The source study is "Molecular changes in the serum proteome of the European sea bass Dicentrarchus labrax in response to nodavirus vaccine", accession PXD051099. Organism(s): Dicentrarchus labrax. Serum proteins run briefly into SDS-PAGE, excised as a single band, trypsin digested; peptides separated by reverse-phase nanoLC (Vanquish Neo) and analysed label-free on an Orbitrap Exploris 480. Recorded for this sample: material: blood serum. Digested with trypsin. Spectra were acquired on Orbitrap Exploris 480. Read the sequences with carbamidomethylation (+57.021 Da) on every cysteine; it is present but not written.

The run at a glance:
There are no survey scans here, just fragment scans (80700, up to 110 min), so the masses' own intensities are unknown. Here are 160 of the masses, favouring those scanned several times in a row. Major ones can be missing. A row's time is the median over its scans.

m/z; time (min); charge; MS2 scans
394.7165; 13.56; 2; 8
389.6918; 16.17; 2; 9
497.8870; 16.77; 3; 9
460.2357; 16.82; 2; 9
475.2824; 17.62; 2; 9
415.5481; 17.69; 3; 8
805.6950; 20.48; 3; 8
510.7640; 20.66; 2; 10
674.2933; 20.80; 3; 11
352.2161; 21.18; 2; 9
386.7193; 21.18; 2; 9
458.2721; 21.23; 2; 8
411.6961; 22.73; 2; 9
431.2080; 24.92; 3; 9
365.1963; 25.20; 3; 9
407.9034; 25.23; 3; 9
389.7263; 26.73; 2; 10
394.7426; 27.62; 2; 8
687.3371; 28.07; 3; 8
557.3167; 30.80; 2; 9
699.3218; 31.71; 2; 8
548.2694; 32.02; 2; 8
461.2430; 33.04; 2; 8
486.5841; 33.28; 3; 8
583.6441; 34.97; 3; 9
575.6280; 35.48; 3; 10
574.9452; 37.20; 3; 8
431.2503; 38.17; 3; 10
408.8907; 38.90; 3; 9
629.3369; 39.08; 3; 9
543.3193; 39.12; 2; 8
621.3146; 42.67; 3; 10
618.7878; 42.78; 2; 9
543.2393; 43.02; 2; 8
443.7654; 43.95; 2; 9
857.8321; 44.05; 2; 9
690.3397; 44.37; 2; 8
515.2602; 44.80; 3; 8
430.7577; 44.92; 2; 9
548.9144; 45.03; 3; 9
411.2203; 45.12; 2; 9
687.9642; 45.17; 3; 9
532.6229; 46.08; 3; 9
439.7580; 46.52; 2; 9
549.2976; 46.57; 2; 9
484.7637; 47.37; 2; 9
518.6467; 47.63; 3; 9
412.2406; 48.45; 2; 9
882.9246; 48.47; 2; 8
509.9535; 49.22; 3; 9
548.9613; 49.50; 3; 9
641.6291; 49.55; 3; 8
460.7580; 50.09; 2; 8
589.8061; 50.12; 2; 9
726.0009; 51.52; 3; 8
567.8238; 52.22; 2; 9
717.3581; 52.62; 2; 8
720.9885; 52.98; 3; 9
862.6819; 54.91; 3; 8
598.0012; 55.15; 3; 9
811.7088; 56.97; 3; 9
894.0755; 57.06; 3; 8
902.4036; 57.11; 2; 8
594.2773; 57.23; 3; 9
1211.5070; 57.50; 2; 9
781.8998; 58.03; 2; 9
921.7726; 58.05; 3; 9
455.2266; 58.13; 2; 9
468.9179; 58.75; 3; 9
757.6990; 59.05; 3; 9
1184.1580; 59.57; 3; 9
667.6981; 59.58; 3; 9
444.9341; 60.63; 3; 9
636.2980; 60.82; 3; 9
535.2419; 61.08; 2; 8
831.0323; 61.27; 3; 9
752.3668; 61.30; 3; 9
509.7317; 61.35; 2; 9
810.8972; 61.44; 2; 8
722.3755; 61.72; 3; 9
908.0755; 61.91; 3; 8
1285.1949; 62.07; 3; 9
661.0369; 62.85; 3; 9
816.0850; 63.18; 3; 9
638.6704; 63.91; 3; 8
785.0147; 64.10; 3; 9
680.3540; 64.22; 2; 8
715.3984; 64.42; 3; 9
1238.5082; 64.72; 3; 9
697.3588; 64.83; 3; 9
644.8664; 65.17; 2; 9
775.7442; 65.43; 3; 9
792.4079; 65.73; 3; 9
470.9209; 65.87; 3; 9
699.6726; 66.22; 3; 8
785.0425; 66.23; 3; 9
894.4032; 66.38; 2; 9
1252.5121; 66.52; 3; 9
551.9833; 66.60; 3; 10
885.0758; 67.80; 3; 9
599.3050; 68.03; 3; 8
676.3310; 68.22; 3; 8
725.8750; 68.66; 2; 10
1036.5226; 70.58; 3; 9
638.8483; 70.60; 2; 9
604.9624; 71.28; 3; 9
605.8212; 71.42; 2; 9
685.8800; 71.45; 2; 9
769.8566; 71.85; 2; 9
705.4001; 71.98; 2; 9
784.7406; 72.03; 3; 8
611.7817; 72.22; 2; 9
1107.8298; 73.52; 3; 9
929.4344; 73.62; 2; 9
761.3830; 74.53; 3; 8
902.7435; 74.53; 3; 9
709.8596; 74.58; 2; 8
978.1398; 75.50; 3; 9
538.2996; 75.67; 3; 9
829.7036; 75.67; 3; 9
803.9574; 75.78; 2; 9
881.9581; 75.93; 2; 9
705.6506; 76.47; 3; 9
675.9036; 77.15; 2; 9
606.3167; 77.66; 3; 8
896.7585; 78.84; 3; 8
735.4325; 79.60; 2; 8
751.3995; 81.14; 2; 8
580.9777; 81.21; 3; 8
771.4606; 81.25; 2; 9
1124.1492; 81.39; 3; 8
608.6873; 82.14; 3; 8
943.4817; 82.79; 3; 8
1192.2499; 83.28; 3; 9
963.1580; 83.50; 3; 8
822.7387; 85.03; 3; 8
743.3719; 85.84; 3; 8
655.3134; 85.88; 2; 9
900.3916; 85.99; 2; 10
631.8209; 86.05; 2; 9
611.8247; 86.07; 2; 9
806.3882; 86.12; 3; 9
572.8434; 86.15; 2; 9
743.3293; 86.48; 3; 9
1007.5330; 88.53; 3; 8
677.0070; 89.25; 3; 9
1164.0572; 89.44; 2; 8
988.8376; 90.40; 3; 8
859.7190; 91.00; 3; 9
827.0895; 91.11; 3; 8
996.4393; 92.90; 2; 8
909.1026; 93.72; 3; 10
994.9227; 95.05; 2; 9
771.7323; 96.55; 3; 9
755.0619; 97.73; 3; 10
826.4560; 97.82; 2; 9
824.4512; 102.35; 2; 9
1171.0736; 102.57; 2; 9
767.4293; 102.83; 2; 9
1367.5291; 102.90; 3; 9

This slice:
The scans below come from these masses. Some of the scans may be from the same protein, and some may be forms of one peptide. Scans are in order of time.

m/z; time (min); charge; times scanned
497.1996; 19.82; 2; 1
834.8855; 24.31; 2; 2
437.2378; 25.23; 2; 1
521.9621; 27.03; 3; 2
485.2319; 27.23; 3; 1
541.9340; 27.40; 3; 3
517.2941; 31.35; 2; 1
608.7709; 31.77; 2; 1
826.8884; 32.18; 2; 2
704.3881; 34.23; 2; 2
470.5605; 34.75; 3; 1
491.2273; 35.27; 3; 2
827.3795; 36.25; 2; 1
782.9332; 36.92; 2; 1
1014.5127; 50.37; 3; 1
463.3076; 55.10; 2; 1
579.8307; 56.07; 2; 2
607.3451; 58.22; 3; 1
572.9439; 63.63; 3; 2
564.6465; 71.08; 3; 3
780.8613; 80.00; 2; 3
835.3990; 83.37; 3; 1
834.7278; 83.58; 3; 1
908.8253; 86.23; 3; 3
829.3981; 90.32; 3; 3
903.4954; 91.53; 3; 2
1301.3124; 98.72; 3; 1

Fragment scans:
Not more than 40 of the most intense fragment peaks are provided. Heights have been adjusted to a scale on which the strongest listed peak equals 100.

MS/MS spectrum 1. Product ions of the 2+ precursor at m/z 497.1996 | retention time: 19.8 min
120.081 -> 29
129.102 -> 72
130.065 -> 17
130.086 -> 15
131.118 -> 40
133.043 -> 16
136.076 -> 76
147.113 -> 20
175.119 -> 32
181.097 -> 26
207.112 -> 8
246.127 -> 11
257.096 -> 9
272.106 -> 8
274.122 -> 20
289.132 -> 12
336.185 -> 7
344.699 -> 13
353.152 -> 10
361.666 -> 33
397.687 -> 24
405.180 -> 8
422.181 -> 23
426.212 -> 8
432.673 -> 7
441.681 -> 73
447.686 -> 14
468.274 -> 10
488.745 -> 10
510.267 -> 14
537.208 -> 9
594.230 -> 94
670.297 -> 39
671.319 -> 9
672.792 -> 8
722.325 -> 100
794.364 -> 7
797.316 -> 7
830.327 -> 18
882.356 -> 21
Annotation:
m/z 175.119: y1
m/z 510.267: y4
m/z 670.297: y5
m/z 830.327: y6
m/z 133.043: imm. C(cam)
m/z 136.076: imm. Y
Best match: YCCATYR
Probability: 99%
Other candidates: none in contention
Protein: Complement component c3b, tandem duplicate 1 (LOC127354096, A0A8C4GSL5)

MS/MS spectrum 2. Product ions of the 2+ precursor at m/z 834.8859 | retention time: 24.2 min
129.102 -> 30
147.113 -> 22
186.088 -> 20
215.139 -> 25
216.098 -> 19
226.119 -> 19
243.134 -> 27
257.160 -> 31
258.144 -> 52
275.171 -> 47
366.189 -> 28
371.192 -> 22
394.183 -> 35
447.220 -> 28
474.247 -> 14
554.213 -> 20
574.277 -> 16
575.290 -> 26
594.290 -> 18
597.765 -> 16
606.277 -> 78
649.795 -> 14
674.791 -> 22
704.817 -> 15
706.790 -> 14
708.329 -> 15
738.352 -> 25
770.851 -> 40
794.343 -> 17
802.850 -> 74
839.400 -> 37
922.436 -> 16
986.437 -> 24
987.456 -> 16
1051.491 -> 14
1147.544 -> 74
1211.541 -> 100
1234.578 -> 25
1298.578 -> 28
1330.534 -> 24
Annotation:
m/z 474.247: y4
m/z 575.290: y5
m/z 738.352: y6
m/z 839.400: y7
m/z 986.437: y8
m/z 1211.541: y10
m/z 606.277: y10++
m/z 1298.578: y11
m/z 649.795: y11++
m/z 243.134: b2
m/z 371.192: b3
m/z 922.436: y8-CH4SO
m/z 1147.544: y10-CH4SO
m/z 574.277: y10-CH4SO++
m/z 597.765: y10-NH3++
m/z 1234.578: y11-CH4SO
m/z 704.817: y12-H2O++
m/z 215.139: a2
Best match: LEQSPQM[Oxidation]TYTNANR
Probability: 99%
Other candidates: none in contention
Protein: Complement component c3b, tandem duplicate 1 (LOC127354096, A0A8C4GSL5)

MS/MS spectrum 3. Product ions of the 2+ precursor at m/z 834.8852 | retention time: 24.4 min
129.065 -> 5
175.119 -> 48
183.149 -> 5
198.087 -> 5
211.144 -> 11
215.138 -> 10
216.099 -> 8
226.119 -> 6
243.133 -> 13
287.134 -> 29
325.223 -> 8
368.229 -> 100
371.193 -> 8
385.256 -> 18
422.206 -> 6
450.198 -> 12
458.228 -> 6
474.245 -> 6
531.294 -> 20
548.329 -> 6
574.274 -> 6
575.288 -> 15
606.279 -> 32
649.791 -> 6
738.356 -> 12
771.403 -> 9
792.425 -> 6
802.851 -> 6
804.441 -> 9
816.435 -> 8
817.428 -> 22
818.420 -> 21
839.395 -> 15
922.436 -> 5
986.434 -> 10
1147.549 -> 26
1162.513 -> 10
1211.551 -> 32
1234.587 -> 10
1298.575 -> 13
The same precursor as scan 2 and at about the same time. Shared peaks include that scan's y5, y6, y7, y8, y10, y10++, y11 and y11++.
Annotation:
m/z 175.119: y1
m/z 474.245: y4
m/z 575.288: y5
m/z 738.356: y6
m/z 839.395: y7
m/z 986.434: y8
m/z 1211.551: y10
m/z 606.279: y10++
m/z 1298.575: y11
m/z 649.791: y11++
m/z 243.133: b2
m/z 371.193: b3
m/z 458.228: b4
m/z 922.436: y8-CH4SO
m/z 1147.549: y10-CH4SO
m/z 574.274: y10-CH4SO++
m/z 1234.587: y11-CH4SO
m/z 215.138: a2
m/z 287.134: int. TNA
m/z 450.198: int. YTNA
Best match: LEQSPQM[Oxidation]TYTNANR
Probability: 99%
Other candidates: none in contention
Protein: Complement component c3b, tandem duplicate 1 (LOC127354096, A0A8C4GSL5)

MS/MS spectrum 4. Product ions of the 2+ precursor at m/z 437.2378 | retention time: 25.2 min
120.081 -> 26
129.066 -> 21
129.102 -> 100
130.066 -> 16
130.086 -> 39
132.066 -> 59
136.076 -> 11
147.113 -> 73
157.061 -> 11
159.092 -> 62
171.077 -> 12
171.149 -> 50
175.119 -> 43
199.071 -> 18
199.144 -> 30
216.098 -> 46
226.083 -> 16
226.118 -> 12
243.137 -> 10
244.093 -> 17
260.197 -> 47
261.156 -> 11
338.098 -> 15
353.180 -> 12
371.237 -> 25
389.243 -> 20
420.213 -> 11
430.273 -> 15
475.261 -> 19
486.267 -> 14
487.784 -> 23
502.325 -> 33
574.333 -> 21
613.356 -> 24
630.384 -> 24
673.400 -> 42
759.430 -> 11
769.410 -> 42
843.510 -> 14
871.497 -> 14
Annotation:
m/z 147.113: y1
m/z 260.197: y2
m/z 389.243: y3
m/z 502.325: y4
m/z 630.384: y5
m/z 759.430: y6
m/z 244.093: b2
m/z 129.102: y1-H2O
m/z 130.086: y1-NH3
m/z 613.356: y5-NH3
m/z 226.083: b2-H2O
m/z 216.098: a2
Best match: NEQIEIK
Probability: 98%
Other candidates: none in contention
Protein: Complement component c3b, tandem duplicate 1 (LOC127354096, A0A8C4GSL5)

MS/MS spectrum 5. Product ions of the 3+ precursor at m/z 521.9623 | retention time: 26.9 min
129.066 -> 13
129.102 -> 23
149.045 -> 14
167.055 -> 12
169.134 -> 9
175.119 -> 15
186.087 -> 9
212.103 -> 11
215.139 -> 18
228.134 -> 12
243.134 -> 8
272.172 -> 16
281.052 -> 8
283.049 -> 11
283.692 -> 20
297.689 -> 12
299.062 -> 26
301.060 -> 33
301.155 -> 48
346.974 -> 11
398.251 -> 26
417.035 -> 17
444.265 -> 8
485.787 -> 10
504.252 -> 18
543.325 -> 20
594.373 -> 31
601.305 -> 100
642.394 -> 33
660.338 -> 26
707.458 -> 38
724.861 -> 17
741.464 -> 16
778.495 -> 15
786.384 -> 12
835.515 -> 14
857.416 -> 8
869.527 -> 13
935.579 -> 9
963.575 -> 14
Annotation:
m/z 175.119: y1
m/z 504.252: y5
m/z 601.305: y6
m/z 301.155: y6++
m/z 786.384: y8
m/z 857.416: y9
m/z 398.251: b3
m/z 594.373: b5
m/z 297.689: b5++
m/z 707.458: b6
m/z 778.495: b7
m/z 835.515: b8
m/z 963.575: b9
m/z 935.579: a9
m/z 129.066: int. AG
m/z 186.087: int. GQ
Best match: RIQPVLAGQPGQSGR
Probability: 99%
Other candidates: none in contention
Protein: Complement component c3b, tandem duplicate 1 (LOC127354096, A0A8C4GSL5)

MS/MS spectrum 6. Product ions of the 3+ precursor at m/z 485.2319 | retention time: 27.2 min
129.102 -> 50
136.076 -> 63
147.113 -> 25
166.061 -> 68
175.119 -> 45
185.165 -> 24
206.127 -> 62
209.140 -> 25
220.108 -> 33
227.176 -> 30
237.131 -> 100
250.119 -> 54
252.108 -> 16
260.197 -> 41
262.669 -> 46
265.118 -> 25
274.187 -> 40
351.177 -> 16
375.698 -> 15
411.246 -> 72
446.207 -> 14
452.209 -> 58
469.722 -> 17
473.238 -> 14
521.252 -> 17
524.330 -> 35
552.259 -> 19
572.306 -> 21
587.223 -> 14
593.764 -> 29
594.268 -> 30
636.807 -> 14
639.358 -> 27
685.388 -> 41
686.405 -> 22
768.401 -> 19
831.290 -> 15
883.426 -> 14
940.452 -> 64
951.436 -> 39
Annotation:
m/z 175.119: y1
m/z 274.187: y2
m/z 411.246: y3
m/z 206.127: y3++
m/z 524.330: y4
m/z 262.669: y4++
m/z 639.358: y5
m/z 768.401: y6
m/z 883.426: y7
m/z 940.452: y8
m/z 552.259: y9++
m/z 452.209: y11+++
m/z 237.131: b2
m/z 351.177: b3
m/z 375.698: y6-H2O++
m/z 209.140: a2
m/z 252.108: int. HN
m/z 136.076: imm. Y
Best match: VHNYGDEDLHVR
Probability: 99%
Other candidates: none in contention
Protein: Complement component c3b, tandem duplicate 1 (LOC127354096, A0A8C4GSL5)

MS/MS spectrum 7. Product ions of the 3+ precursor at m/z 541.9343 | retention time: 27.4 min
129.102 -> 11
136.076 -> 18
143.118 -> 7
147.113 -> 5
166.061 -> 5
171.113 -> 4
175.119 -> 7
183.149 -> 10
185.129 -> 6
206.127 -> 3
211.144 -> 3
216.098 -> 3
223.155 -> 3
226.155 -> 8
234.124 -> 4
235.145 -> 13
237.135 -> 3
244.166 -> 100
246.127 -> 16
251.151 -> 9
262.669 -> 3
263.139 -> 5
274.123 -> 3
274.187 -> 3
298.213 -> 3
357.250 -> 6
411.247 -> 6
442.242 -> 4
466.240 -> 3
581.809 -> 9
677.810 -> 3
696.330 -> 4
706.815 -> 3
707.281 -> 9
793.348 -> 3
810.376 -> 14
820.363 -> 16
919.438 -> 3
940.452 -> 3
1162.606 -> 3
Relative to scan 6, the neutral mass is about 170.11 Da heavier. Recurring here: that scan's y1, y2, y3, y3++, y4++ and y8.
Annotation:
m/z 175.119: y1
m/z 274.187: y2
m/z 411.247: y3
m/z 206.127: y3++
m/z 262.669: y4++
m/z 940.452: y8
m/z 677.810: y11++
m/z 171.113: b2
m/z 143.118: a2
m/z 136.076: imm. Y
Best match: AVVHNYGDEDLHVR
Probability: 99%
Other candidates: none in contention
Protein: Complement component c3b, tandem duplicate 1 (LOC127354096, A0A8C4GSL5)

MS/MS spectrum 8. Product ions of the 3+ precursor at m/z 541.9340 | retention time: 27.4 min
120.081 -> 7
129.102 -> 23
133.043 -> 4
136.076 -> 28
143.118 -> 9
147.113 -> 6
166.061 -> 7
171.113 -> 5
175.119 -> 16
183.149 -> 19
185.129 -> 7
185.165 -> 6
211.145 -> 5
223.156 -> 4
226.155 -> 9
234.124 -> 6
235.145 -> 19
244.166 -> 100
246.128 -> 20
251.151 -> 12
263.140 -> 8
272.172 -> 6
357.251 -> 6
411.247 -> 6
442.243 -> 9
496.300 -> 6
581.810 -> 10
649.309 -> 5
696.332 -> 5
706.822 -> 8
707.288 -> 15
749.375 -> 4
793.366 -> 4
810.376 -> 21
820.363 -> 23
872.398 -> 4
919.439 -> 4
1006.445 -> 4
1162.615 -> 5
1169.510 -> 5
The same precursor as scan 7 and at about the same time. Recurring here: that scan's b2, y1 and y3.
Annotation:
m/z 175.119: y1
m/z 411.247: y3
m/z 171.113: b2
m/z 143.118: a2
m/z 136.076: imm. Y
Best match: AVVHNYGDEDLHVR
Probability: 60%
Other candidates: none in contention
Protein: Complement component c3b, tandem duplicate 1 (LOC127354096, A0A8C4GSL5), if the peptide is right

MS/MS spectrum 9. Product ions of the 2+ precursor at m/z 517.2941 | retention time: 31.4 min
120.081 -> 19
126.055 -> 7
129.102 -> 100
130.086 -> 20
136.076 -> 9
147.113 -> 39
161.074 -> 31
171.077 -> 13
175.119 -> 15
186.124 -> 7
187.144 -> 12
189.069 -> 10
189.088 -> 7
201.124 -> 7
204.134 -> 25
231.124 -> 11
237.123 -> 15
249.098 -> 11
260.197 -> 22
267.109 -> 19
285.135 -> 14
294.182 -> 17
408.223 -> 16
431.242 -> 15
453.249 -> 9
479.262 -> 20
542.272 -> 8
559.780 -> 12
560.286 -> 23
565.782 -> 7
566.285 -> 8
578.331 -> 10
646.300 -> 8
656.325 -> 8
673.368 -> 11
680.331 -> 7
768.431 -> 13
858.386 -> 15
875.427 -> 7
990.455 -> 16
Annotation:
m/z 147.113: y1
m/z 260.197: y2
m/z 768.431: y6
m/z 453.249: y7++
m/z 129.102: y1-H2O
m/z 130.086: y1-NH3
m/z 120.081: imm. F
Best match: KHFFVDLK
Probability: 99%
Other candidates: none in contention
Protein: Complement component c3b, tandem duplicate 1 (LOC127354096, A0A8C4GSL5)

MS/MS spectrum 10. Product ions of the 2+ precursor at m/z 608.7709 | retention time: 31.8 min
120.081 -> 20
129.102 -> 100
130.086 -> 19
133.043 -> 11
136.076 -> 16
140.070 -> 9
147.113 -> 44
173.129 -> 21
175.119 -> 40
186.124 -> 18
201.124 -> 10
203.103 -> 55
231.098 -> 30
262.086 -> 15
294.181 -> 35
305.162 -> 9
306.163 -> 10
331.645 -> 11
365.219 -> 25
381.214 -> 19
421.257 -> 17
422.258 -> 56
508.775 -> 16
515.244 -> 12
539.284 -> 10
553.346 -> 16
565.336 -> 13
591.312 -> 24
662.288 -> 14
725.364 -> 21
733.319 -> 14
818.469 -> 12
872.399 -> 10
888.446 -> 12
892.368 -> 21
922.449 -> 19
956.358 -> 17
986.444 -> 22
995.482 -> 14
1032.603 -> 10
Annotation:
m/z 147.113: y1
m/z 294.181: y2
m/z 365.219: y3
m/z 565.336: y5
m/z 725.364: y6
m/z 872.399: y7
m/z 986.444: y8
m/z 231.098: b2
m/z 129.102: y1-H2O
m/z 130.086: y1-NH3
m/z 922.449: y8-CH4SO
m/z 203.103: a2
m/z 120.081: imm. F
m/z 133.043: imm. C(cam)
Best match: TENM[Oxidation]CSIAFK
Probability: 99%
Other candidates: none in contention
Protein: Complement component c3b, tandem duplicate 1 (LOC127354096, A0A8C4GSL5)
Probable co-eluting peptide: KEADAM[Oxidation]AVDGGQVYTAGK, 3+, precursor 609.62. Ions: b5 515.244, y5 539.284, b7 733.319, y10 995.482

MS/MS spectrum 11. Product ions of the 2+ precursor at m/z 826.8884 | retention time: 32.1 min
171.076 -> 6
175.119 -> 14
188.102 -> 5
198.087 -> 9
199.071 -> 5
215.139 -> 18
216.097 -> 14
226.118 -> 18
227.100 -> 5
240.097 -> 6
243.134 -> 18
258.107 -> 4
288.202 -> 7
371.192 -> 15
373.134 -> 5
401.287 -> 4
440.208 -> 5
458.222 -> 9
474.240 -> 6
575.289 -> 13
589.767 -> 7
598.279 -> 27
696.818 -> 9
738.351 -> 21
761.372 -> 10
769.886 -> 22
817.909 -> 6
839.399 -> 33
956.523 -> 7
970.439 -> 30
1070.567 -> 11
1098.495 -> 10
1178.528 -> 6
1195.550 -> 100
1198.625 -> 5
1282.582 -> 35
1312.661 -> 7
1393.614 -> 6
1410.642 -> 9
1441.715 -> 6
Relative to scan 3, the neutral mass is about 15.99 Da lighter. Shared peaks include scan 3's b2, b3, b4, y1, y4, y5, y6 and y7. Shifted by that mass, divided by the ion's charge: scan 3's y8 to 970.439, y10 to 1195.550, y10++ to 598.279, y11 to 1282.582.
Annotation:
m/z 175.119: y1
m/z 474.240: y4
m/z 575.289: y5
m/z 738.351: y6
m/z 839.399: y7
m/z 970.439: y8
m/z 1098.495: y9
m/z 1195.550: y10
m/z 598.279: y10++
m/z 1282.582: y11
m/z 1410.642: y12
m/z 243.134: b2
m/z 371.192: b3
m/z 458.222: b4
m/z 1178.528: y10-NH3
m/z 589.767: y10-NH3++
m/z 1393.614: y12-NH3
m/z 696.818: y12-H2O++
m/z 440.208: b4-H2O
m/z 215.139: a2
m/z 188.102: int. QS-CO
m/z 198.087: int. QS-H2O
m/z 216.097: int. QS
m/z 226.118: int. PQ
m/z 240.097: int. EQ-H2O
m/z 258.107: int. EQ
Best match: LEQSPQMTYTNANR
Probability: 99%
Other candidates: none in contention
Protein: Complement component c3b, tandem duplicate 1 (LOC127354096, A0A8C4GSL5)

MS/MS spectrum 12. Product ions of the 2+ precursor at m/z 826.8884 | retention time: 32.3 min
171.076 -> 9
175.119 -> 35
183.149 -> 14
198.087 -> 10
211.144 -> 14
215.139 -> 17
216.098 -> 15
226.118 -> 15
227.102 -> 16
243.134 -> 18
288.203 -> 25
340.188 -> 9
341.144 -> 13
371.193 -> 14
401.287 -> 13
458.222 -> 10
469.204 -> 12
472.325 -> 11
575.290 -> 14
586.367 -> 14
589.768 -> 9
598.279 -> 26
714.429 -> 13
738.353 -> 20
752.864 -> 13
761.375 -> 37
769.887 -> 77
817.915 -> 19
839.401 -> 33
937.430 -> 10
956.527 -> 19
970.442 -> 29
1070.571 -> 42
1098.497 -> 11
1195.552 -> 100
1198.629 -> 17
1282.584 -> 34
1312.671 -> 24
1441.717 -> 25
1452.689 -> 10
The same precursor as scan 11 and at about the same time. The peaks in common include that scan's y5, y6, y7, y8, y9, y10, y10++ and y11.
Annotation:
m/z 175.119: y1
m/z 575.290: y5
m/z 738.353: y6
m/z 839.401: y7
m/z 970.442: y8
m/z 1098.497: y9
m/z 1195.552: y10
m/z 598.279: y10++
m/z 1282.584: y11
m/z 243.134: b2
m/z 371.193: b3
m/z 458.222: b4
m/z 589.768: y10-NH3++
m/z 215.139: a2
m/z 198.087: int. QS-H2O
m/z 216.098: int. QS
m/z 226.118: int. PQ
Best match: LEQSPQMTYTNANR
Probability: 99%
Other candidates: none in contention
Protein: Complement component c3b, tandem duplicate 1 (LOC127354096, A0A8C4GSL5)

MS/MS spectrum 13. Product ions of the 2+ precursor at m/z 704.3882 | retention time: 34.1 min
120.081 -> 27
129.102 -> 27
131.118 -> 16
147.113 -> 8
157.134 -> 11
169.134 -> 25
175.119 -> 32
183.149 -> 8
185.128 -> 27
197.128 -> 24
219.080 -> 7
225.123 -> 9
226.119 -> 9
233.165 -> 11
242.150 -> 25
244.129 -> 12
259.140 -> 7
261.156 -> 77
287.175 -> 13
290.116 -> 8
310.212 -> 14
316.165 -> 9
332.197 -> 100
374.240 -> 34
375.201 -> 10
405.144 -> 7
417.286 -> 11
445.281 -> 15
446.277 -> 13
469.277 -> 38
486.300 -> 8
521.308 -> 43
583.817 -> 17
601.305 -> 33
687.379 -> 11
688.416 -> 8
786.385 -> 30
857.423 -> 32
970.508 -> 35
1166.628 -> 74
Compared with scan 5, the neutral mass is about 156.10 Da lighter. The peaks in common include that scan's y1, y6, y8 and y9. Moved by the same mass: scan 5's b3 to 242.150 (b2 here).
Annotation:
m/z 175.119: y1
m/z 601.305: y6
m/z 786.385: y8
m/z 857.423: y9
m/z 970.508: y10
m/z 1166.628: y12
m/z 583.817: y12++
m/z 242.150: b2
m/z 225.123: b2-NH3
m/z 310.212: int. PVL
Best match: IQPVLAGQPGQSGR
Probability: 90%
Other candidates: none in contention
Protein: Complement component c3b, tandem duplicate 1 (LOC127354096, A0A8C4GSL5)

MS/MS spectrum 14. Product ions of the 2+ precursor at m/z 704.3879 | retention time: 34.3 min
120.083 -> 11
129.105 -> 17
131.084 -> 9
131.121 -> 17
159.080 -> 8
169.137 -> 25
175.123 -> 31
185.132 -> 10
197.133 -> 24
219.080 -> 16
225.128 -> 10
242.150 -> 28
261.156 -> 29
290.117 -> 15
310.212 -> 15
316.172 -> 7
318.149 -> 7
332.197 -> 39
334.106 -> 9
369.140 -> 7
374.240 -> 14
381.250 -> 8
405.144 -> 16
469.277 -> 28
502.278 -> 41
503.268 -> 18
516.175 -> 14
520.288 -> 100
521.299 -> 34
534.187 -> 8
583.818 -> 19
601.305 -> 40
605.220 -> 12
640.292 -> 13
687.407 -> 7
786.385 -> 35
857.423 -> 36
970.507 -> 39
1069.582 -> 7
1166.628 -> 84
Same precursor as scan 13 and at about the same time. Shared peaks include that scan's b2, y6, y8, y9, y10, y12 and y12++.
Annotation:
m/z 601.305: y6
m/z 786.385: y8
m/z 857.423: y9
m/z 970.507: y10
m/z 1069.582: y11
m/z 1166.628: y12
m/z 583.818: y12++
m/z 242.150: b2
m/z 310.212: int. PVL
m/z 381.250: int. PVLA
Best match: IQPVLAGQPGQSGR
Probability: 90%
Other candidates: none in contention
Protein: Complement component c3b, tandem duplicate 1 (LOC127354096, A0A8C4GSL5)

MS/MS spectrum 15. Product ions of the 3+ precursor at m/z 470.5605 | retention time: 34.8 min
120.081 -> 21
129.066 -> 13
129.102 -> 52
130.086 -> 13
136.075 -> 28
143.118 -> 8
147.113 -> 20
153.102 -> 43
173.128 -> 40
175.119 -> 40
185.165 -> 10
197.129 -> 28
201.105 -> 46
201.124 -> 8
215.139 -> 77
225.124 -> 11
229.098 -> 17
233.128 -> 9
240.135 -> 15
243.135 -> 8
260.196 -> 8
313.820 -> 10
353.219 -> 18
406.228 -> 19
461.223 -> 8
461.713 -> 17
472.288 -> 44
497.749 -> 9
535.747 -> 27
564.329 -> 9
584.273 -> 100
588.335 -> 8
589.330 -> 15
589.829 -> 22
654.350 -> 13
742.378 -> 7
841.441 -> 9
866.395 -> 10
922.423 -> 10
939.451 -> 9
Annotation:
m/z 175.119: y1
m/z 939.451: y7
m/z 535.747: y8++
m/z 584.273: y9++
m/z 243.135: b2
m/z 922.423: y7-NH3
m/z 461.223: y7-H2O++
m/z 461.713: y7-NH3++
m/z 225.124: b2-H2O
m/z 215.139: a2
m/z 136.075: imm. Y
Best match: EIPMPYSCTRR
Probability: 85%
Other candidates: none in contention
Protein: Complement component c3b, tandem duplicate 1 (LOC127354096, A0A8C4GSL5)

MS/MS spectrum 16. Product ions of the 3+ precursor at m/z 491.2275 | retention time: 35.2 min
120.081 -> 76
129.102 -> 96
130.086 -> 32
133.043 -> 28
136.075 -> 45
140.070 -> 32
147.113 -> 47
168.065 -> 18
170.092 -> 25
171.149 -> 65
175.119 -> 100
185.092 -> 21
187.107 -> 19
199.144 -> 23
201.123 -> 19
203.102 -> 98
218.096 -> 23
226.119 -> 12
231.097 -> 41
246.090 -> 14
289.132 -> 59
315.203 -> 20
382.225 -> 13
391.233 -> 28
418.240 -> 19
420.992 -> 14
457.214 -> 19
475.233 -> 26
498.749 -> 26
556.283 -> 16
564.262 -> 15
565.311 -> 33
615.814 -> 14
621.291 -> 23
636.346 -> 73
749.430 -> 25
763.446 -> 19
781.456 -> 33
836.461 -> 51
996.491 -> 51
Annotation:
m/z 175.119: y1
m/z 418.240: y3
m/z 565.311: y4
m/z 636.346: y5
m/z 749.430: y6
m/z 836.461: y7
m/z 996.491: y8
m/z 498.749: y8++
m/z 621.291: y10++
m/z 231.097: b2
m/z 203.102: a2
m/z 201.123: int. SI
m/z 218.096: int. NM-CO
m/z 246.090: int. NM
m/z 120.081: imm. F
m/z 133.043: imm. C(cam)
Best match: TENMCSIAFKDR
Probability: 99%
Other candidates: none in contention
Protein: Complement component c3b, tandem duplicate 1 (LOC127354096, A0A8C4GSL5)

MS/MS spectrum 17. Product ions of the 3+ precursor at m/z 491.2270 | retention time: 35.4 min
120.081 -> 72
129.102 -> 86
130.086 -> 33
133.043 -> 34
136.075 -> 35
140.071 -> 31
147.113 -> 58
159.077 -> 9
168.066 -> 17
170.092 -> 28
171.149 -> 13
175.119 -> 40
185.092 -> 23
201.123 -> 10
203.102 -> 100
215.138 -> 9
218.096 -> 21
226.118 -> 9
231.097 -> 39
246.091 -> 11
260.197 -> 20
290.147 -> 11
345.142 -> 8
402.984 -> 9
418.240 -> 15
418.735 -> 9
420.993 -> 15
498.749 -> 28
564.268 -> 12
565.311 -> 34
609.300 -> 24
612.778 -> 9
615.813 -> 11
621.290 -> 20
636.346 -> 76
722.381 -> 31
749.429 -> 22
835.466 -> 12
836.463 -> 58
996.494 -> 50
Same precursor as scan 16 and at about the same time. The peaks in common include that scan's y3, y4, y5, y6, y7, y8, y8++ and y10++.
Annotation:
m/z 175.119: y1
m/z 290.147: y2
m/z 418.240: y3
m/z 565.311: y4
m/z 636.346: y5
m/z 749.429: y6
m/z 836.463: y7
m/z 418.735: y7++
m/z 996.494: y8
m/z 498.749: y8++
m/z 564.268: y9++
m/z 621.290: y10++
m/z 231.097: b2
m/z 345.142: b3
m/z 612.778: y10-NH3++
m/z 203.102: a2
m/z 201.123: int. SI
m/z 218.096: int. NM-CO
m/z 246.091: int. NM
m/z 120.081: imm. F
m/z 133.043: imm. C(cam)
Best match: TENMCSIAFKDR
Probability: 99%
Other candidates: none in contention
Protein: Complement component c3b, tandem duplicate 1 (LOC127354096, A0A8C4GSL5)

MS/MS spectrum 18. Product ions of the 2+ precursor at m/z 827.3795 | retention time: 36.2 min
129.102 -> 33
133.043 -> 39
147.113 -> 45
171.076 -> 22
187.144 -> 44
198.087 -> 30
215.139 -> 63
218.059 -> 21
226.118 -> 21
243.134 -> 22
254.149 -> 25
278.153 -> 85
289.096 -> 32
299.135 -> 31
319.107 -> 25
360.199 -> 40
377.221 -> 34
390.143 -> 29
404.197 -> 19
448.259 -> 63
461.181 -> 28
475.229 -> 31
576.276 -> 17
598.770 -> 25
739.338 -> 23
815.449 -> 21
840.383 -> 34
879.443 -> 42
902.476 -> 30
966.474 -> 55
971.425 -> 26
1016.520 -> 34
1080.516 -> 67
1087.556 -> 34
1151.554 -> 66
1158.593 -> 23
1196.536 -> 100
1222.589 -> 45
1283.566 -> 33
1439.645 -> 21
Against scan 11, the neutral mass is about 0.98 Da heavier. The peaks in common include scan 11's b2. Shifted by that mass: that scan's y4 to 475.229, y5 to 576.276, y6 to 739.338, y7 to 840.383, y8 to 971.425.
Annotation:
m/z 360.199: y3
m/z 475.229: y4
m/z 576.276: y5
m/z 739.338: y6
m/z 840.383: y7
m/z 971.425: y8
m/z 1196.536: y10
m/z 598.770: y10++
m/z 1283.566: y11
m/z 243.134: b2
m/z 215.139: a2
Best match: LEQSPQMTYTN[Deamidated]ANR
Probability: 98%
Other candidates: none in contention
Protein: Complement component c3b, tandem duplicate 1 (LOC127354096, A0A8C4GSL5)

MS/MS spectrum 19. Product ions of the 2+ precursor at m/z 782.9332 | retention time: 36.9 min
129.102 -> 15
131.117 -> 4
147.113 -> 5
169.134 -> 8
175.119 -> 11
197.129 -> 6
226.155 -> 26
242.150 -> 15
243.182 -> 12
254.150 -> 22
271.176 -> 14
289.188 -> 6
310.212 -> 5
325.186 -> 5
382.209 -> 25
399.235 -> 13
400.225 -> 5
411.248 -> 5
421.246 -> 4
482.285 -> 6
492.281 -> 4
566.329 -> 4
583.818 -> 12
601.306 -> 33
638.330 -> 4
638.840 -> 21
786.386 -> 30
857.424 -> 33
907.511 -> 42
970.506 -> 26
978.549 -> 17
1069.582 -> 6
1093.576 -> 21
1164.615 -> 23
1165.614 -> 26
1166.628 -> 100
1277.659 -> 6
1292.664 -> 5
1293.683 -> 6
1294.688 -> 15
Compared with scan 5, the neutral mass is about 0.99 Da heavier. Shared peaks include that scan's y1, y6, y8 and y9. Moved by the same mass: scan 5's b3 to 399.235.
Annotation:
m/z 175.119: y1
m/z 601.306: y6
m/z 786.386: y8
m/z 857.424: y9
m/z 970.506: y10
m/z 1069.582: y11
m/z 1166.628: y12
m/z 583.818: y12++
m/z 1294.688: y13
m/z 271.176: b2
m/z 399.235: b3
m/z 1277.659: y13-NH3
m/z 638.840: y13-H2O++
m/z 254.150: b2-NH3
m/z 382.209: b3-NH3
m/z 243.182: a2
m/z 169.134: int. PV-CO
m/z 197.129: int. PV
m/z 242.150: int. IQ
m/z 310.212: int. PVL
m/z 325.186: int. QPV
m/z 566.329: int. PVLAGQ
Best match: R[Deamidated]IQPVLAGQPGQSGR
Probability: 90%
Other candidates: none in contention
Protein: Complement component c3b, tandem duplicate 1 (LOC127354096, A0A8C4GSL5)

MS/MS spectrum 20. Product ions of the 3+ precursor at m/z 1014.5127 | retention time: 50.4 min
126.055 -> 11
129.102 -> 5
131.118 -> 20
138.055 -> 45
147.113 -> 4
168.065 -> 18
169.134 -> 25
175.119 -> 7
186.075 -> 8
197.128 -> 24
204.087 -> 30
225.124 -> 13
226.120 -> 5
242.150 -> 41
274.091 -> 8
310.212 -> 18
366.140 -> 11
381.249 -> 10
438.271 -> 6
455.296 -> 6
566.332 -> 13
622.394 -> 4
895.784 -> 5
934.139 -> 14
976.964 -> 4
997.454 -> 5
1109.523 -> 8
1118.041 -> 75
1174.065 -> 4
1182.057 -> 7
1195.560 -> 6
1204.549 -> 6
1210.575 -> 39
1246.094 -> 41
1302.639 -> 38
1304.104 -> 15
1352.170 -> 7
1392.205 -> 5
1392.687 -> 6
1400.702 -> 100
Against scan 13, this peptide measures about 1633.75 Da heavier. Shared peaks include scan 13's b2 and y1. Moved by the same mass, divided by the ion's charge: that scan's y12++ to 1400.702 (y26++ here).
Annotation:
m/z 175.119: y1
m/z 1195.560: y10
m/z 976.964: y17++
m/z 1118.041: y20++
m/z 1182.057: y21++
m/z 1210.575: y22++
m/z 1246.094: y23++
m/z 1302.639: y24++
m/z 1352.170: y25++
m/z 1400.702: y26++
m/z 934.139: y26+++
m/z 242.150: b2
m/z 438.271: b4
m/z 622.394: b6
m/z 1109.523: y20-NH3++
m/z 1392.205: y26-NH3++
m/z 225.124: b2-NH3
m/z 169.134: int. PV-CO
m/z 197.128: int. PV
m/z 226.120: int. QP
m/z 310.212: int. PVL
m/z 381.249: int. PVLA
m/z 566.332: int. PVLAGQ
Best match: IQPVLAGQPGQSGRLEQSPQMTYTNANR
Probability: 90%
Other candidates: none in contention
Protein: Complement component c3b, tandem duplicate 1 (LOC127354096, A0A8C4GSL5)

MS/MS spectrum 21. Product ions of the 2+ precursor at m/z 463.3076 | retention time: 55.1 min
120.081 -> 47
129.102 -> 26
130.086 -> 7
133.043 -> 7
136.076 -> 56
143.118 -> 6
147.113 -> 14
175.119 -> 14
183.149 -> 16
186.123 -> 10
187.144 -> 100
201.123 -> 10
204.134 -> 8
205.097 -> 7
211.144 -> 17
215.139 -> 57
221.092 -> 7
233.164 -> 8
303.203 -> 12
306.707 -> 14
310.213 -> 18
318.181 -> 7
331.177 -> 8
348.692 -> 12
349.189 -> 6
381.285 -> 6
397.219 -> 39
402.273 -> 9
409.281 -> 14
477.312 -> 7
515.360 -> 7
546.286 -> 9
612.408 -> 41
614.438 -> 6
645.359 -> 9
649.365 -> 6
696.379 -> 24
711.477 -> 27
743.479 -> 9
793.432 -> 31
Annotation:
m/z 147.113: y1
m/z 204.134: y2
m/z 303.203: y3
m/z 402.273: y4
m/z 515.360: y5
m/z 612.408: y6
m/z 306.707: y6++
m/z 711.477: y7
m/z 215.139: b2
m/z 129.102: y1-H2O
m/z 130.086: y1-NH3
m/z 186.123: y2-H2O
m/z 187.144: a2
m/z 183.149: int. PL-CO
m/z 211.144: int. PL
m/z 310.213: int. IVP
m/z 409.281: int. VPLV
Best match: TIVPLVVGK
Probability: 99%
Other candidates: none in contention
Protein: Complement component c3b, tandem duplicate 1 (LOC127354096, A0A8C4GSL5)

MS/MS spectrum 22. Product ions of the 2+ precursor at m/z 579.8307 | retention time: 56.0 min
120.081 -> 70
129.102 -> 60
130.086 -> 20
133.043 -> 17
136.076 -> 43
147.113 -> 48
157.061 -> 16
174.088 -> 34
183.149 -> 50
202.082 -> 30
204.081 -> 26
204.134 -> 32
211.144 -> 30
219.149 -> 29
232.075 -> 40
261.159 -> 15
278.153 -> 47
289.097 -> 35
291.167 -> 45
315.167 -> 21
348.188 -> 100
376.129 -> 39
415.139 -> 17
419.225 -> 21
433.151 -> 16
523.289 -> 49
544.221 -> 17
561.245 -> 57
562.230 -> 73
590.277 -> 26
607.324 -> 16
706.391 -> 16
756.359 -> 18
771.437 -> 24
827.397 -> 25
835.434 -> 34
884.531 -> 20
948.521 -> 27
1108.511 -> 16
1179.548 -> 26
Annotation:
m/z 607.324: y5
m/z 706.391: y6
m/z 835.434: y7
m/z 948.521: y8
m/z 523.289: y9++
m/z 211.144: b2
m/z 771.437: y7-CH4SO
m/z 183.149: a2
Best match: LPLEVM[Oxidation]VVSR
Probability: 99%
Other candidates: none in contention
Protein: Complement component c3b, tandem duplicate 1 (LOC127354096, A0A8C4GSL5)
Probable co-eluting peptide: NSLFVASGHASLYDMK, 3+, precursor 580.62. Ions: y1 147.113, b2 202.082, y2 278.153, b3 315.167, y6 756.359, y7 827.397, y10 1108.511, y11 1179.548

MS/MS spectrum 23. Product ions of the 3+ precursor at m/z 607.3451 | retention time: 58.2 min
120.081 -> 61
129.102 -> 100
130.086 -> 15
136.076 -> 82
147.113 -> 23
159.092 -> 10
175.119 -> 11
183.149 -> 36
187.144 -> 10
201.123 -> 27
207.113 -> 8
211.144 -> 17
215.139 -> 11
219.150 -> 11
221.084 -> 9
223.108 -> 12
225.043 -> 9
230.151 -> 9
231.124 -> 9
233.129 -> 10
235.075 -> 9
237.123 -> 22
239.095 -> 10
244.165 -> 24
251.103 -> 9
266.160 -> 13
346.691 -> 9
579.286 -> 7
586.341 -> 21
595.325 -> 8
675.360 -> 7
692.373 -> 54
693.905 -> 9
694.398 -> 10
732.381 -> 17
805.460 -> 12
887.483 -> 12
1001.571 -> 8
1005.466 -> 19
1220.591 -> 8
Annotation:
m/z 175.119: y1
m/z 595.325: y5
m/z 692.373: y6
m/z 346.691: y6++
m/z 805.460: y7
m/z 266.160: b2
m/z 887.483: b7
m/z 675.360: y6-NH3
m/z 120.081: imm. F
m/z 136.076: imm. Y
Best match: KHFFVDLKLPYSVAR
Probability: 90%
Other candidates: none in contention
Protein: Complement component c3b, tandem duplicate 1 (LOC127354096, A0A8C4GSL5)

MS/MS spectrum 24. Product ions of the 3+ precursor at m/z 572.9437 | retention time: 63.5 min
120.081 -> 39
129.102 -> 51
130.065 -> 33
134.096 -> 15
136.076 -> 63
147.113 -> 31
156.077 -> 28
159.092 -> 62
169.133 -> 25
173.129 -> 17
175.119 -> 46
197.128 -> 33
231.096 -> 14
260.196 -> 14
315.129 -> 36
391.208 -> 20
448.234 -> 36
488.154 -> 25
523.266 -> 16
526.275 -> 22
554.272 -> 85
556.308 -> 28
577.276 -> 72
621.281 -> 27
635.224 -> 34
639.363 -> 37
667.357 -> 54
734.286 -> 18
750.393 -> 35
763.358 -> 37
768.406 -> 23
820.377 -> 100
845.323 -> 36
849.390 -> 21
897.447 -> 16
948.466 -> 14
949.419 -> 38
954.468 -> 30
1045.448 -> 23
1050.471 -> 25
Annotation:
m/z 175.119: y1
m/z 448.234: y3
m/z 577.276: y4
m/z 763.358: y5
m/z 820.377: y6
m/z 949.419: y7
m/z 1050.471: y8
m/z 391.208: b3
m/z 554.272: b4
m/z 667.357: b5
m/z 768.406: b6
m/z 897.447: b7
m/z 954.468: b8
m/z 750.393: b6-H2O
m/z 526.275: a4
m/z 639.363: a5
m/z 231.096: int. TE
m/z 120.081: imm. F
m/z 136.076: imm. Y
m/z 159.092: imm. W
Best match: RSFYITEGWECIR
Probability: 99%
Other candidates: none in contention
Protein: Complement component c3b, tandem duplicate 1 (LOC127354096, A0A8C4GSL5)

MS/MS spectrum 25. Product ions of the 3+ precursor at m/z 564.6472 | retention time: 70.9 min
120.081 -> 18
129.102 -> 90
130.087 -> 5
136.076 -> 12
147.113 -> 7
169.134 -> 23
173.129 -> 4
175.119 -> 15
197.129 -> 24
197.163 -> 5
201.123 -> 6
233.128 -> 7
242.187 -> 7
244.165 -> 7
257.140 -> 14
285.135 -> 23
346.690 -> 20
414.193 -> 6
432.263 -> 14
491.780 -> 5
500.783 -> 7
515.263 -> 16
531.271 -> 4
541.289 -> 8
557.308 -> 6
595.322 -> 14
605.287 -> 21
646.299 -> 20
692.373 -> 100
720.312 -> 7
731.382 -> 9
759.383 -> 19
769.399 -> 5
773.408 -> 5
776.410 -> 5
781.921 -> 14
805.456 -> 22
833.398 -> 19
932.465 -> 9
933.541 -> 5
Relative to scan 23, the neutral mass is about 128.09 Da lighter. Recurring here: scan 23's y1, y5, y6, y6++ and y7. Moved by the same mass: that scan's b7 to 759.383 (b6 here).
Annotation:
m/z 175.119: y1
m/z 595.322: y5
m/z 692.373: y6
m/z 346.690: y6++
m/z 805.456: y7
m/z 285.135: b2
m/z 531.271: b4
m/z 646.299: b5
m/z 759.383: b6
m/z 500.783: b8++
m/z 414.193: b3-H2O
m/z 491.780: b8-H2O++
m/z 257.140: a2
m/z 242.187: int. LK
m/z 120.081: imm. F
m/z 136.076: imm. Y
Best match: HFFVDLKLPYSVAR
Probability: 99%
Other candidates: none in contention
Protein: Complement component c3b, tandem duplicate 1 (LOC127354096, A0A8C4GSL5)

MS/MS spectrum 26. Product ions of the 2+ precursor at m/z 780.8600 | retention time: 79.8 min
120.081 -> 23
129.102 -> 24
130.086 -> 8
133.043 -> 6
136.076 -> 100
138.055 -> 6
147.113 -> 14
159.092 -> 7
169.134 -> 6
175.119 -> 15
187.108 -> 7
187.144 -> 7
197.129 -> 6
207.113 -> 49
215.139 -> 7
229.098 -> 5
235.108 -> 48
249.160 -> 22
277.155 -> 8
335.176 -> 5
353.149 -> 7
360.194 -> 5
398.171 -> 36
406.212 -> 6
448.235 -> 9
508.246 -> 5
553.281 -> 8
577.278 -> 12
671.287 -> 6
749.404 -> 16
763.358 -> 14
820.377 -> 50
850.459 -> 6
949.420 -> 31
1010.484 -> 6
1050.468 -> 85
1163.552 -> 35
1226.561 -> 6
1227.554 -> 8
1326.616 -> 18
Relative to scan 24, this peptide measures about 156.10 Da lighter. Shared peaks include scan 24's y1, y3, y4, y5, y6, y7 and y8. Shifted by that mass: scan 24's b3 to 235.108 (b2 here), b4 to 398.171 (b3 here).
Annotation:
m/z 175.119: y1
m/z 448.235: y3
m/z 577.278: y4
m/z 763.358: y5
m/z 820.377: y6
m/z 949.420: y7
m/z 1050.468: y8
m/z 1163.552: y9
m/z 1326.616: y10
m/z 235.108: b2
m/z 398.171: b3
m/z 207.113: a2
m/z 187.144: int. IT-CO
m/z 197.129: int. IT-H2O
m/z 215.139: int. IT
m/z 249.160: int. YI-CO
m/z 277.155: int. YI
m/z 120.081: imm. F
m/z 133.043: imm. C(cam)
m/z 136.076: imm. Y
m/z 159.092: imm. W
Best match: SFYITEGWECIR
Probability: 99%
Other candidates: none in contention
Protein: Complement component c3b, tandem duplicate 1 (LOC127354096, A0A8C4GSL5)

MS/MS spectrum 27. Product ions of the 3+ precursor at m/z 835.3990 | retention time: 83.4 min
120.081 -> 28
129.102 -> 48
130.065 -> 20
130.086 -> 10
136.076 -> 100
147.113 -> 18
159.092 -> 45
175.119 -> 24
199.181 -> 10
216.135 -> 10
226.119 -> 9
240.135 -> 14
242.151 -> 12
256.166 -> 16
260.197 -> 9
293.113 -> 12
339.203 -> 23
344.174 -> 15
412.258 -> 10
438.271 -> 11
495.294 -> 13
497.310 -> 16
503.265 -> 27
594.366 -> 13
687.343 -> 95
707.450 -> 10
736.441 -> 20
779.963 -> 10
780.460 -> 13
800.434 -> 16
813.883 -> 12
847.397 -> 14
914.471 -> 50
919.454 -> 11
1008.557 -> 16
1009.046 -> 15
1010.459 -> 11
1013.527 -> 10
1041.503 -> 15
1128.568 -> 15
Annotation:
m/z 175.119: y1
m/z 503.265: y4
m/z 687.343: y6
m/z 344.174: y6++
m/z 800.434: y7
m/z 914.471: y8
m/z 1013.527: y9
m/z 1128.568: y10
m/z 216.135: b2
m/z 1041.503: b8
m/z 293.113: int. YE
m/z 120.081: imm. F
m/z 136.076: imm. Y
m/z 159.092: imm. W
Best match: SKFYESWLWM[Oxidation]DVNLPSQAER selected as M+2
Probability: 65%
Other candidates: SKFYESWLW[Oxidation]MDVNLPSQAER selected as M+2, 25%
Too few site-determining ions to place the modification firmly.
Protein: Complement component c3b, tandem duplicate 1 (LOC127354096, A0A8C4GSL5)

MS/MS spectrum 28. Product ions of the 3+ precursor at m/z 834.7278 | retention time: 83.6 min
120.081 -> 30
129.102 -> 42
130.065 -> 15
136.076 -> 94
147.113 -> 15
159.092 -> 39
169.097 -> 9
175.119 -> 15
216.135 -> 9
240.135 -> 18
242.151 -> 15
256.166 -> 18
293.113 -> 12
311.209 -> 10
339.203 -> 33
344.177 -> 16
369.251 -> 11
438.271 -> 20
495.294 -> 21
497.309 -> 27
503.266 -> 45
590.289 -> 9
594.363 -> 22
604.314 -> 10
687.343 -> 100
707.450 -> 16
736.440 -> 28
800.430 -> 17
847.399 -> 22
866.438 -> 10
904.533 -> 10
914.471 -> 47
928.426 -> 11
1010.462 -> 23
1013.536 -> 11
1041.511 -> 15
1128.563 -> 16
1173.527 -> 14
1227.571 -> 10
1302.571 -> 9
Annotation:
m/z 175.119: y1
m/z 503.266: y4
m/z 590.289: y5
m/z 687.343: y6
m/z 344.177: y6++
m/z 800.430: y7
m/z 914.471: y8
m/z 1013.536: y9
m/z 1128.563: y10
m/z 216.135: b2
m/z 928.426: b7
m/z 1041.511: b8
m/z 1227.571: b9
m/z 293.113: int. YE
m/z 120.081: imm. F
m/z 136.076: imm. Y
m/z 159.092: imm. W
Best match: SKFYESWLWM[Oxidation]DVNLPSQAER
Probability: 99%
Other candidates: none in contention
Protein: Complement component c3b, tandem duplicate 1 (LOC127354096, A0A8C4GSL5)

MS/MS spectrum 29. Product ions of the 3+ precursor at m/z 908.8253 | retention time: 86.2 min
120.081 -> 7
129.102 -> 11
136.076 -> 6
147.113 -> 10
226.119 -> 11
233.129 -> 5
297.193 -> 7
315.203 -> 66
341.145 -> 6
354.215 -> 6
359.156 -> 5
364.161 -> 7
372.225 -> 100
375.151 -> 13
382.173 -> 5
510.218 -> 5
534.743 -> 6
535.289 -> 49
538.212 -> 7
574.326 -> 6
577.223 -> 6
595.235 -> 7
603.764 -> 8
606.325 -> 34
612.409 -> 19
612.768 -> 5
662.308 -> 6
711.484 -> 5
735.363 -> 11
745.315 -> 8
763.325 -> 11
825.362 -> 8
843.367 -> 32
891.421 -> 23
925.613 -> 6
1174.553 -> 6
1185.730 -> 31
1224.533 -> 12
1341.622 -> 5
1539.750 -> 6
Relative to scan 21, this peptide measures about 1798.85 Da heavier. The peaks in common include that scan's y1, y6 and y7.
Annotation:
m/z 147.113: y1
m/z 612.409: y6
m/z 711.484: y7
m/z 925.613: y9
m/z 1185.730: y11
m/z 843.367: b7
m/z 534.743: b10++
m/z 1341.622: b13
m/z 1539.750: b15
m/z 129.102: y1-H2O
m/z 825.362: b7-H2O
m/z 1224.533: b12-H2O
m/z 612.768: b12-H2O++
m/z 662.308: b13-H2O++
m/z 226.119: int. PAG
m/z 341.145: int. TQE-H2O
m/z 359.156: int. TQE
m/z 574.326: int. PYTIV
m/z 136.076: imm. Y
Best match: HTQEM[Oxidation]SLPAGSSVVVPYTIVPLVVGK
Probability: 90%
Other candidates: none in contention
Protein: Complement component c3b, tandem duplicate 1 (LOC127354096, A0A8C4GSL5)

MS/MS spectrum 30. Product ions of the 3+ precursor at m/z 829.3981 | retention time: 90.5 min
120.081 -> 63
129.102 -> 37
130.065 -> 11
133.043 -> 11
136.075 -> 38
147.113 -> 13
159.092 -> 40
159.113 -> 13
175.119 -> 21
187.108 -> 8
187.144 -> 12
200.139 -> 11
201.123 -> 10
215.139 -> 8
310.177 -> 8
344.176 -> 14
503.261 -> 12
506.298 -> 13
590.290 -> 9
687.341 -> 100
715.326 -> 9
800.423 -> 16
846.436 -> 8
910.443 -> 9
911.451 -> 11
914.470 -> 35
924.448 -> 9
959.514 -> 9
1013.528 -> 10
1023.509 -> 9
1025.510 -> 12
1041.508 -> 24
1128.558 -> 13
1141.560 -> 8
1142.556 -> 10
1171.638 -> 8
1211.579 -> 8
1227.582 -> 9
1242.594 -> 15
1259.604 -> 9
Against scan 28, this peptide measures about 15.99 Da lighter. Shared peaks include that scan's y4, y5, y6, y6++, y7, y8, y9 and y10.
Annotation:
m/z 175.119: y1
m/z 503.261: y4
m/z 590.290: y5
m/z 687.341: y6
m/z 344.176: y6++
m/z 800.423: y7
m/z 914.470: y8
m/z 1013.528: y9
m/z 1128.558: y10
m/z 1259.604: y11
m/z 1041.508: b8
m/z 1227.582: b9
m/z 1242.594: y11-NH3
m/z 120.081: imm. F
m/z 136.075: imm. Y
m/z 159.092: imm. W
Best match: SKFYESWLWMDVNLPSQAER
Probability: 99%
Other candidates: none in contention
Protein: Complement component c3b, tandem duplicate 1 (LOC127354096, A0A8C4GSL5)

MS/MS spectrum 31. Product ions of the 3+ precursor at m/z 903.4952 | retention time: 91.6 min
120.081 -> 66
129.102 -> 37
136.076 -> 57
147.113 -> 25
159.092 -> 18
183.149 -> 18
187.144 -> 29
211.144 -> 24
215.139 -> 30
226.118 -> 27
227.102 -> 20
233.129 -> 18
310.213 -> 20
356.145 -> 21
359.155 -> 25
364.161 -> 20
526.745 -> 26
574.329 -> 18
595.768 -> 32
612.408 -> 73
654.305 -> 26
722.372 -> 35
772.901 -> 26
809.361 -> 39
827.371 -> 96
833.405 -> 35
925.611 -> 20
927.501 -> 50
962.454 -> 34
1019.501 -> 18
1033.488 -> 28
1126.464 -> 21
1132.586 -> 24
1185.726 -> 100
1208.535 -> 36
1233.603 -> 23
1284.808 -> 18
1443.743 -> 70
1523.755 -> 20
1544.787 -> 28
Against scan 29, the neutral mass is about 15.99 Da lighter. Shared peaks include that scan's y1, y6, y9 and y11. Shifted by that mass, divided by the ion's charge: scan 29's b7 to 827.371, b10++ to 526.745, b15 to 1523.755.
Annotation:
m/z 147.113: y1
m/z 612.408: y6
m/z 925.611: y9
m/z 1185.726: y11
m/z 827.371: b7
m/z 526.745: b10++
m/z 1523.755: b15
m/z 129.102: y1-H2O
m/z 809.361: b7-H2O
m/z 1208.535: b12-H2O
m/z 654.305: b13-H2O++
m/z 226.118: int. PAG
m/z 310.213: int. IVP
m/z 359.155: int. TQE
m/z 136.076: imm. Y
Best match: HTQEMSLPAGSSVVVPYTIVPLVVGK
Probability: 90%
Other candidates: none in contention
Protein: Complement component c3b, tandem duplicate 1 (LOC127354096, A0A8C4GSL5)

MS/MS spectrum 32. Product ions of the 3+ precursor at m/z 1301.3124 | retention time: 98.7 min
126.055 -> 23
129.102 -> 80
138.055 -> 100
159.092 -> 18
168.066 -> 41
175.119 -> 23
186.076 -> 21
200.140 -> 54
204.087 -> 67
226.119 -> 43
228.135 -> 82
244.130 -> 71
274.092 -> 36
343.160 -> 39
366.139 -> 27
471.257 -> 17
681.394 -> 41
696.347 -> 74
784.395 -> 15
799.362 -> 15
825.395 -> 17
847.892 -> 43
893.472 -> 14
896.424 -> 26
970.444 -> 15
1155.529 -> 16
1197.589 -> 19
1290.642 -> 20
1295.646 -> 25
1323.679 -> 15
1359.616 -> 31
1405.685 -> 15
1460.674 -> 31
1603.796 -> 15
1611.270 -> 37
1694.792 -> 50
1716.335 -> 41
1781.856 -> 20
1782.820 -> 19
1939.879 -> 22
Annotation:
m/z 175.119: y1
m/z 696.347: y5
m/z 825.395: y6
m/z 896.424: y7
m/z 1155.529: y9
m/z 1359.616: y11
m/z 1460.674: y12
m/z 799.362: y13++
m/z 1694.792: y14
m/z 847.892: y14++
m/z 1939.879: y17
m/z 970.444: y17++
m/z 1611.270: y29++
m/z 1716.335: y31++
m/z 228.135: b2
m/z 343.160: b3
m/z 471.257: b4
m/z 681.394: b6
m/z 893.472: b8
m/z 1323.679: b12
m/z 1603.796: b30++
m/z 1781.856: b33-H2O++
m/z 200.140: a2
m/z 1295.646: precursor-NH3+++
m/z 244.130: int. DK
m/z 159.092: imm. W
Best match: NLDKPLPDSITEWGVLAISASPHTGFCVAEPYNFR
Probability: 90%
Other candidates: none in contention
Protein: Complement component c3b, tandem duplicate 1 (LOC127354096, A0A8C4GSL5)

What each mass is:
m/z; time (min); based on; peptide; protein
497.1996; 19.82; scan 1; YCCATYR; Complement component c3b, tandem duplicate 1 (A0A8C4GSL5)
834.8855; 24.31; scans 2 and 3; LEQSPQM[Oxidation]TYTNANR; Complement component c3b, tandem duplicate 1 (A0A8C4GSL5)
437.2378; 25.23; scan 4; NEQIEIK; Complement component c3b, tandem duplicate 1 (A0A8C4GSL5)
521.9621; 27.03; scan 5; RIQPVLAGQPGQSGR; Complement component c3b, tandem duplicate 1 (A0A8C4GSL5)
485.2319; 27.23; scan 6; VHNYGDEDLHVR; Complement component c3b, tandem duplicate 1 (A0A8C4GSL5)
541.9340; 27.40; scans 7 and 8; AVVHNYGDEDLHVR; Complement component c3b, tandem duplicate 1 (A0A8C4GSL5)
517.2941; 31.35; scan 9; KHFFVDLK; Complement component c3b, tandem duplicate 1 (A0A8C4GSL5)
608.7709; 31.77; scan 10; TENM[Oxidation]CSIAFK; Complement component c3b, tandem duplicate 1 (A0A8C4GSL5)
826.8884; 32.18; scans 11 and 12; LEQSPQMTYTNANR; Complement component c3b, tandem duplicate 1 (A0A8C4GSL5)
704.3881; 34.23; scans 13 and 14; IQPVLAGQPGQSGR; Complement component c3b, tandem duplicate 1 (A0A8C4GSL5)
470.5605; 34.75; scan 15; EIPMPYSCTRR; Complement component c3b, tandem duplicate 1 (A0A8C4GSL5)
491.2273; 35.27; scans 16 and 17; TENMCSIAFKDR; Complement component c3b, tandem duplicate 1 (A0A8C4GSL5)
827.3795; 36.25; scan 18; LEQSPQMTYTN[Deamidated]ANR; Complement component c3b, tandem duplicate 1 (A0A8C4GSL5)
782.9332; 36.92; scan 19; R[Deamidated]IQPVLAGQPGQSGR; Complement component c3b, tandem duplicate 1 (A0A8C4GSL5)
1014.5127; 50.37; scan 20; IQPVLAGQPGQSGRLEQSPQMTYTNANR; Complement component c3b, tandem duplicate 1 (A0A8C4GSL5)
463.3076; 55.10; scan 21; TIVPLVVGK; Complement component c3b, tandem duplicate 1 (A0A8C4GSL5)
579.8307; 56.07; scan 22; LPLEVM[Oxidation]VVSR; Complement component c3b, tandem duplicate 1 (A0A8C4GSL5)
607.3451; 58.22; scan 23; KHFFVDLKLPYSVAR; Complement component c3b, tandem duplicate 1 (A0A8C4GSL5)
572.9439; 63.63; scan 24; RSFYITEGWECIR; Complement component c3b, tandem duplicate 1 (A0A8C4GSL5)
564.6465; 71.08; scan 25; HFFVDLKLPYSVAR; Complement component c3b, tandem duplicate 1 (A0A8C4GSL5)
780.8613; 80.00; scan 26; SFYITEGWECIR; Complement component c3b, tandem duplicate 1 (A0A8C4GSL5)
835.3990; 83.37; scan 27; SKFYESWLWM[Oxidation]DVNLPSQAER selected as M+2 (site uncertain); Complement component c3b, tandem duplicate 1 (A0A8C4GSL5)
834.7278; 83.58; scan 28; SKFYESWLWM[Oxidation]DVNLPSQAER; Complement component c3b, tandem duplicate 1 (A0A8C4GSL5)
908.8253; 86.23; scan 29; HTQEM[Oxidation]SLPAGSSVVVPYTIVPLVVGK; Complement component c3b, tandem duplicate 1 (A0A8C4GSL5)
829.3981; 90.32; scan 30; SKFYESWLWMDVNLPSQAER; Complement component c3b, tandem duplicate 1 (A0A8C4GSL5)
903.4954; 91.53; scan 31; HTQEMSLPAGSSVVVPYTIVPLVVGK; Complement component c3b, tandem duplicate 1 (A0A8C4GSL5)
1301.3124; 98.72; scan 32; NLDKPLPDSITEWGVLAISASPHTGFCVAEPYNFR; Complement component c3b, tandem duplicate 1 (A0A8C4GSL5)

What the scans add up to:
- Scans 1, 2, 3, 4, 5, 6, 7, 9, 10, 11, 12, 13, 14, 15, 16, 17, 18, 19, 20, 21, 22, 23, 24, 25, 26, 27, 28, 29, 30, 31 and 32: 21 peptides of Complement component c3b, tandem duplicate 1 (LOC127354096, A0A8C4GSL5). These scans cover residues 723-745, 749-755, 818-846, 883-902, 909-943, 946-981 and 987-1034 of its 1784 residues. Scan 8 may belong here too.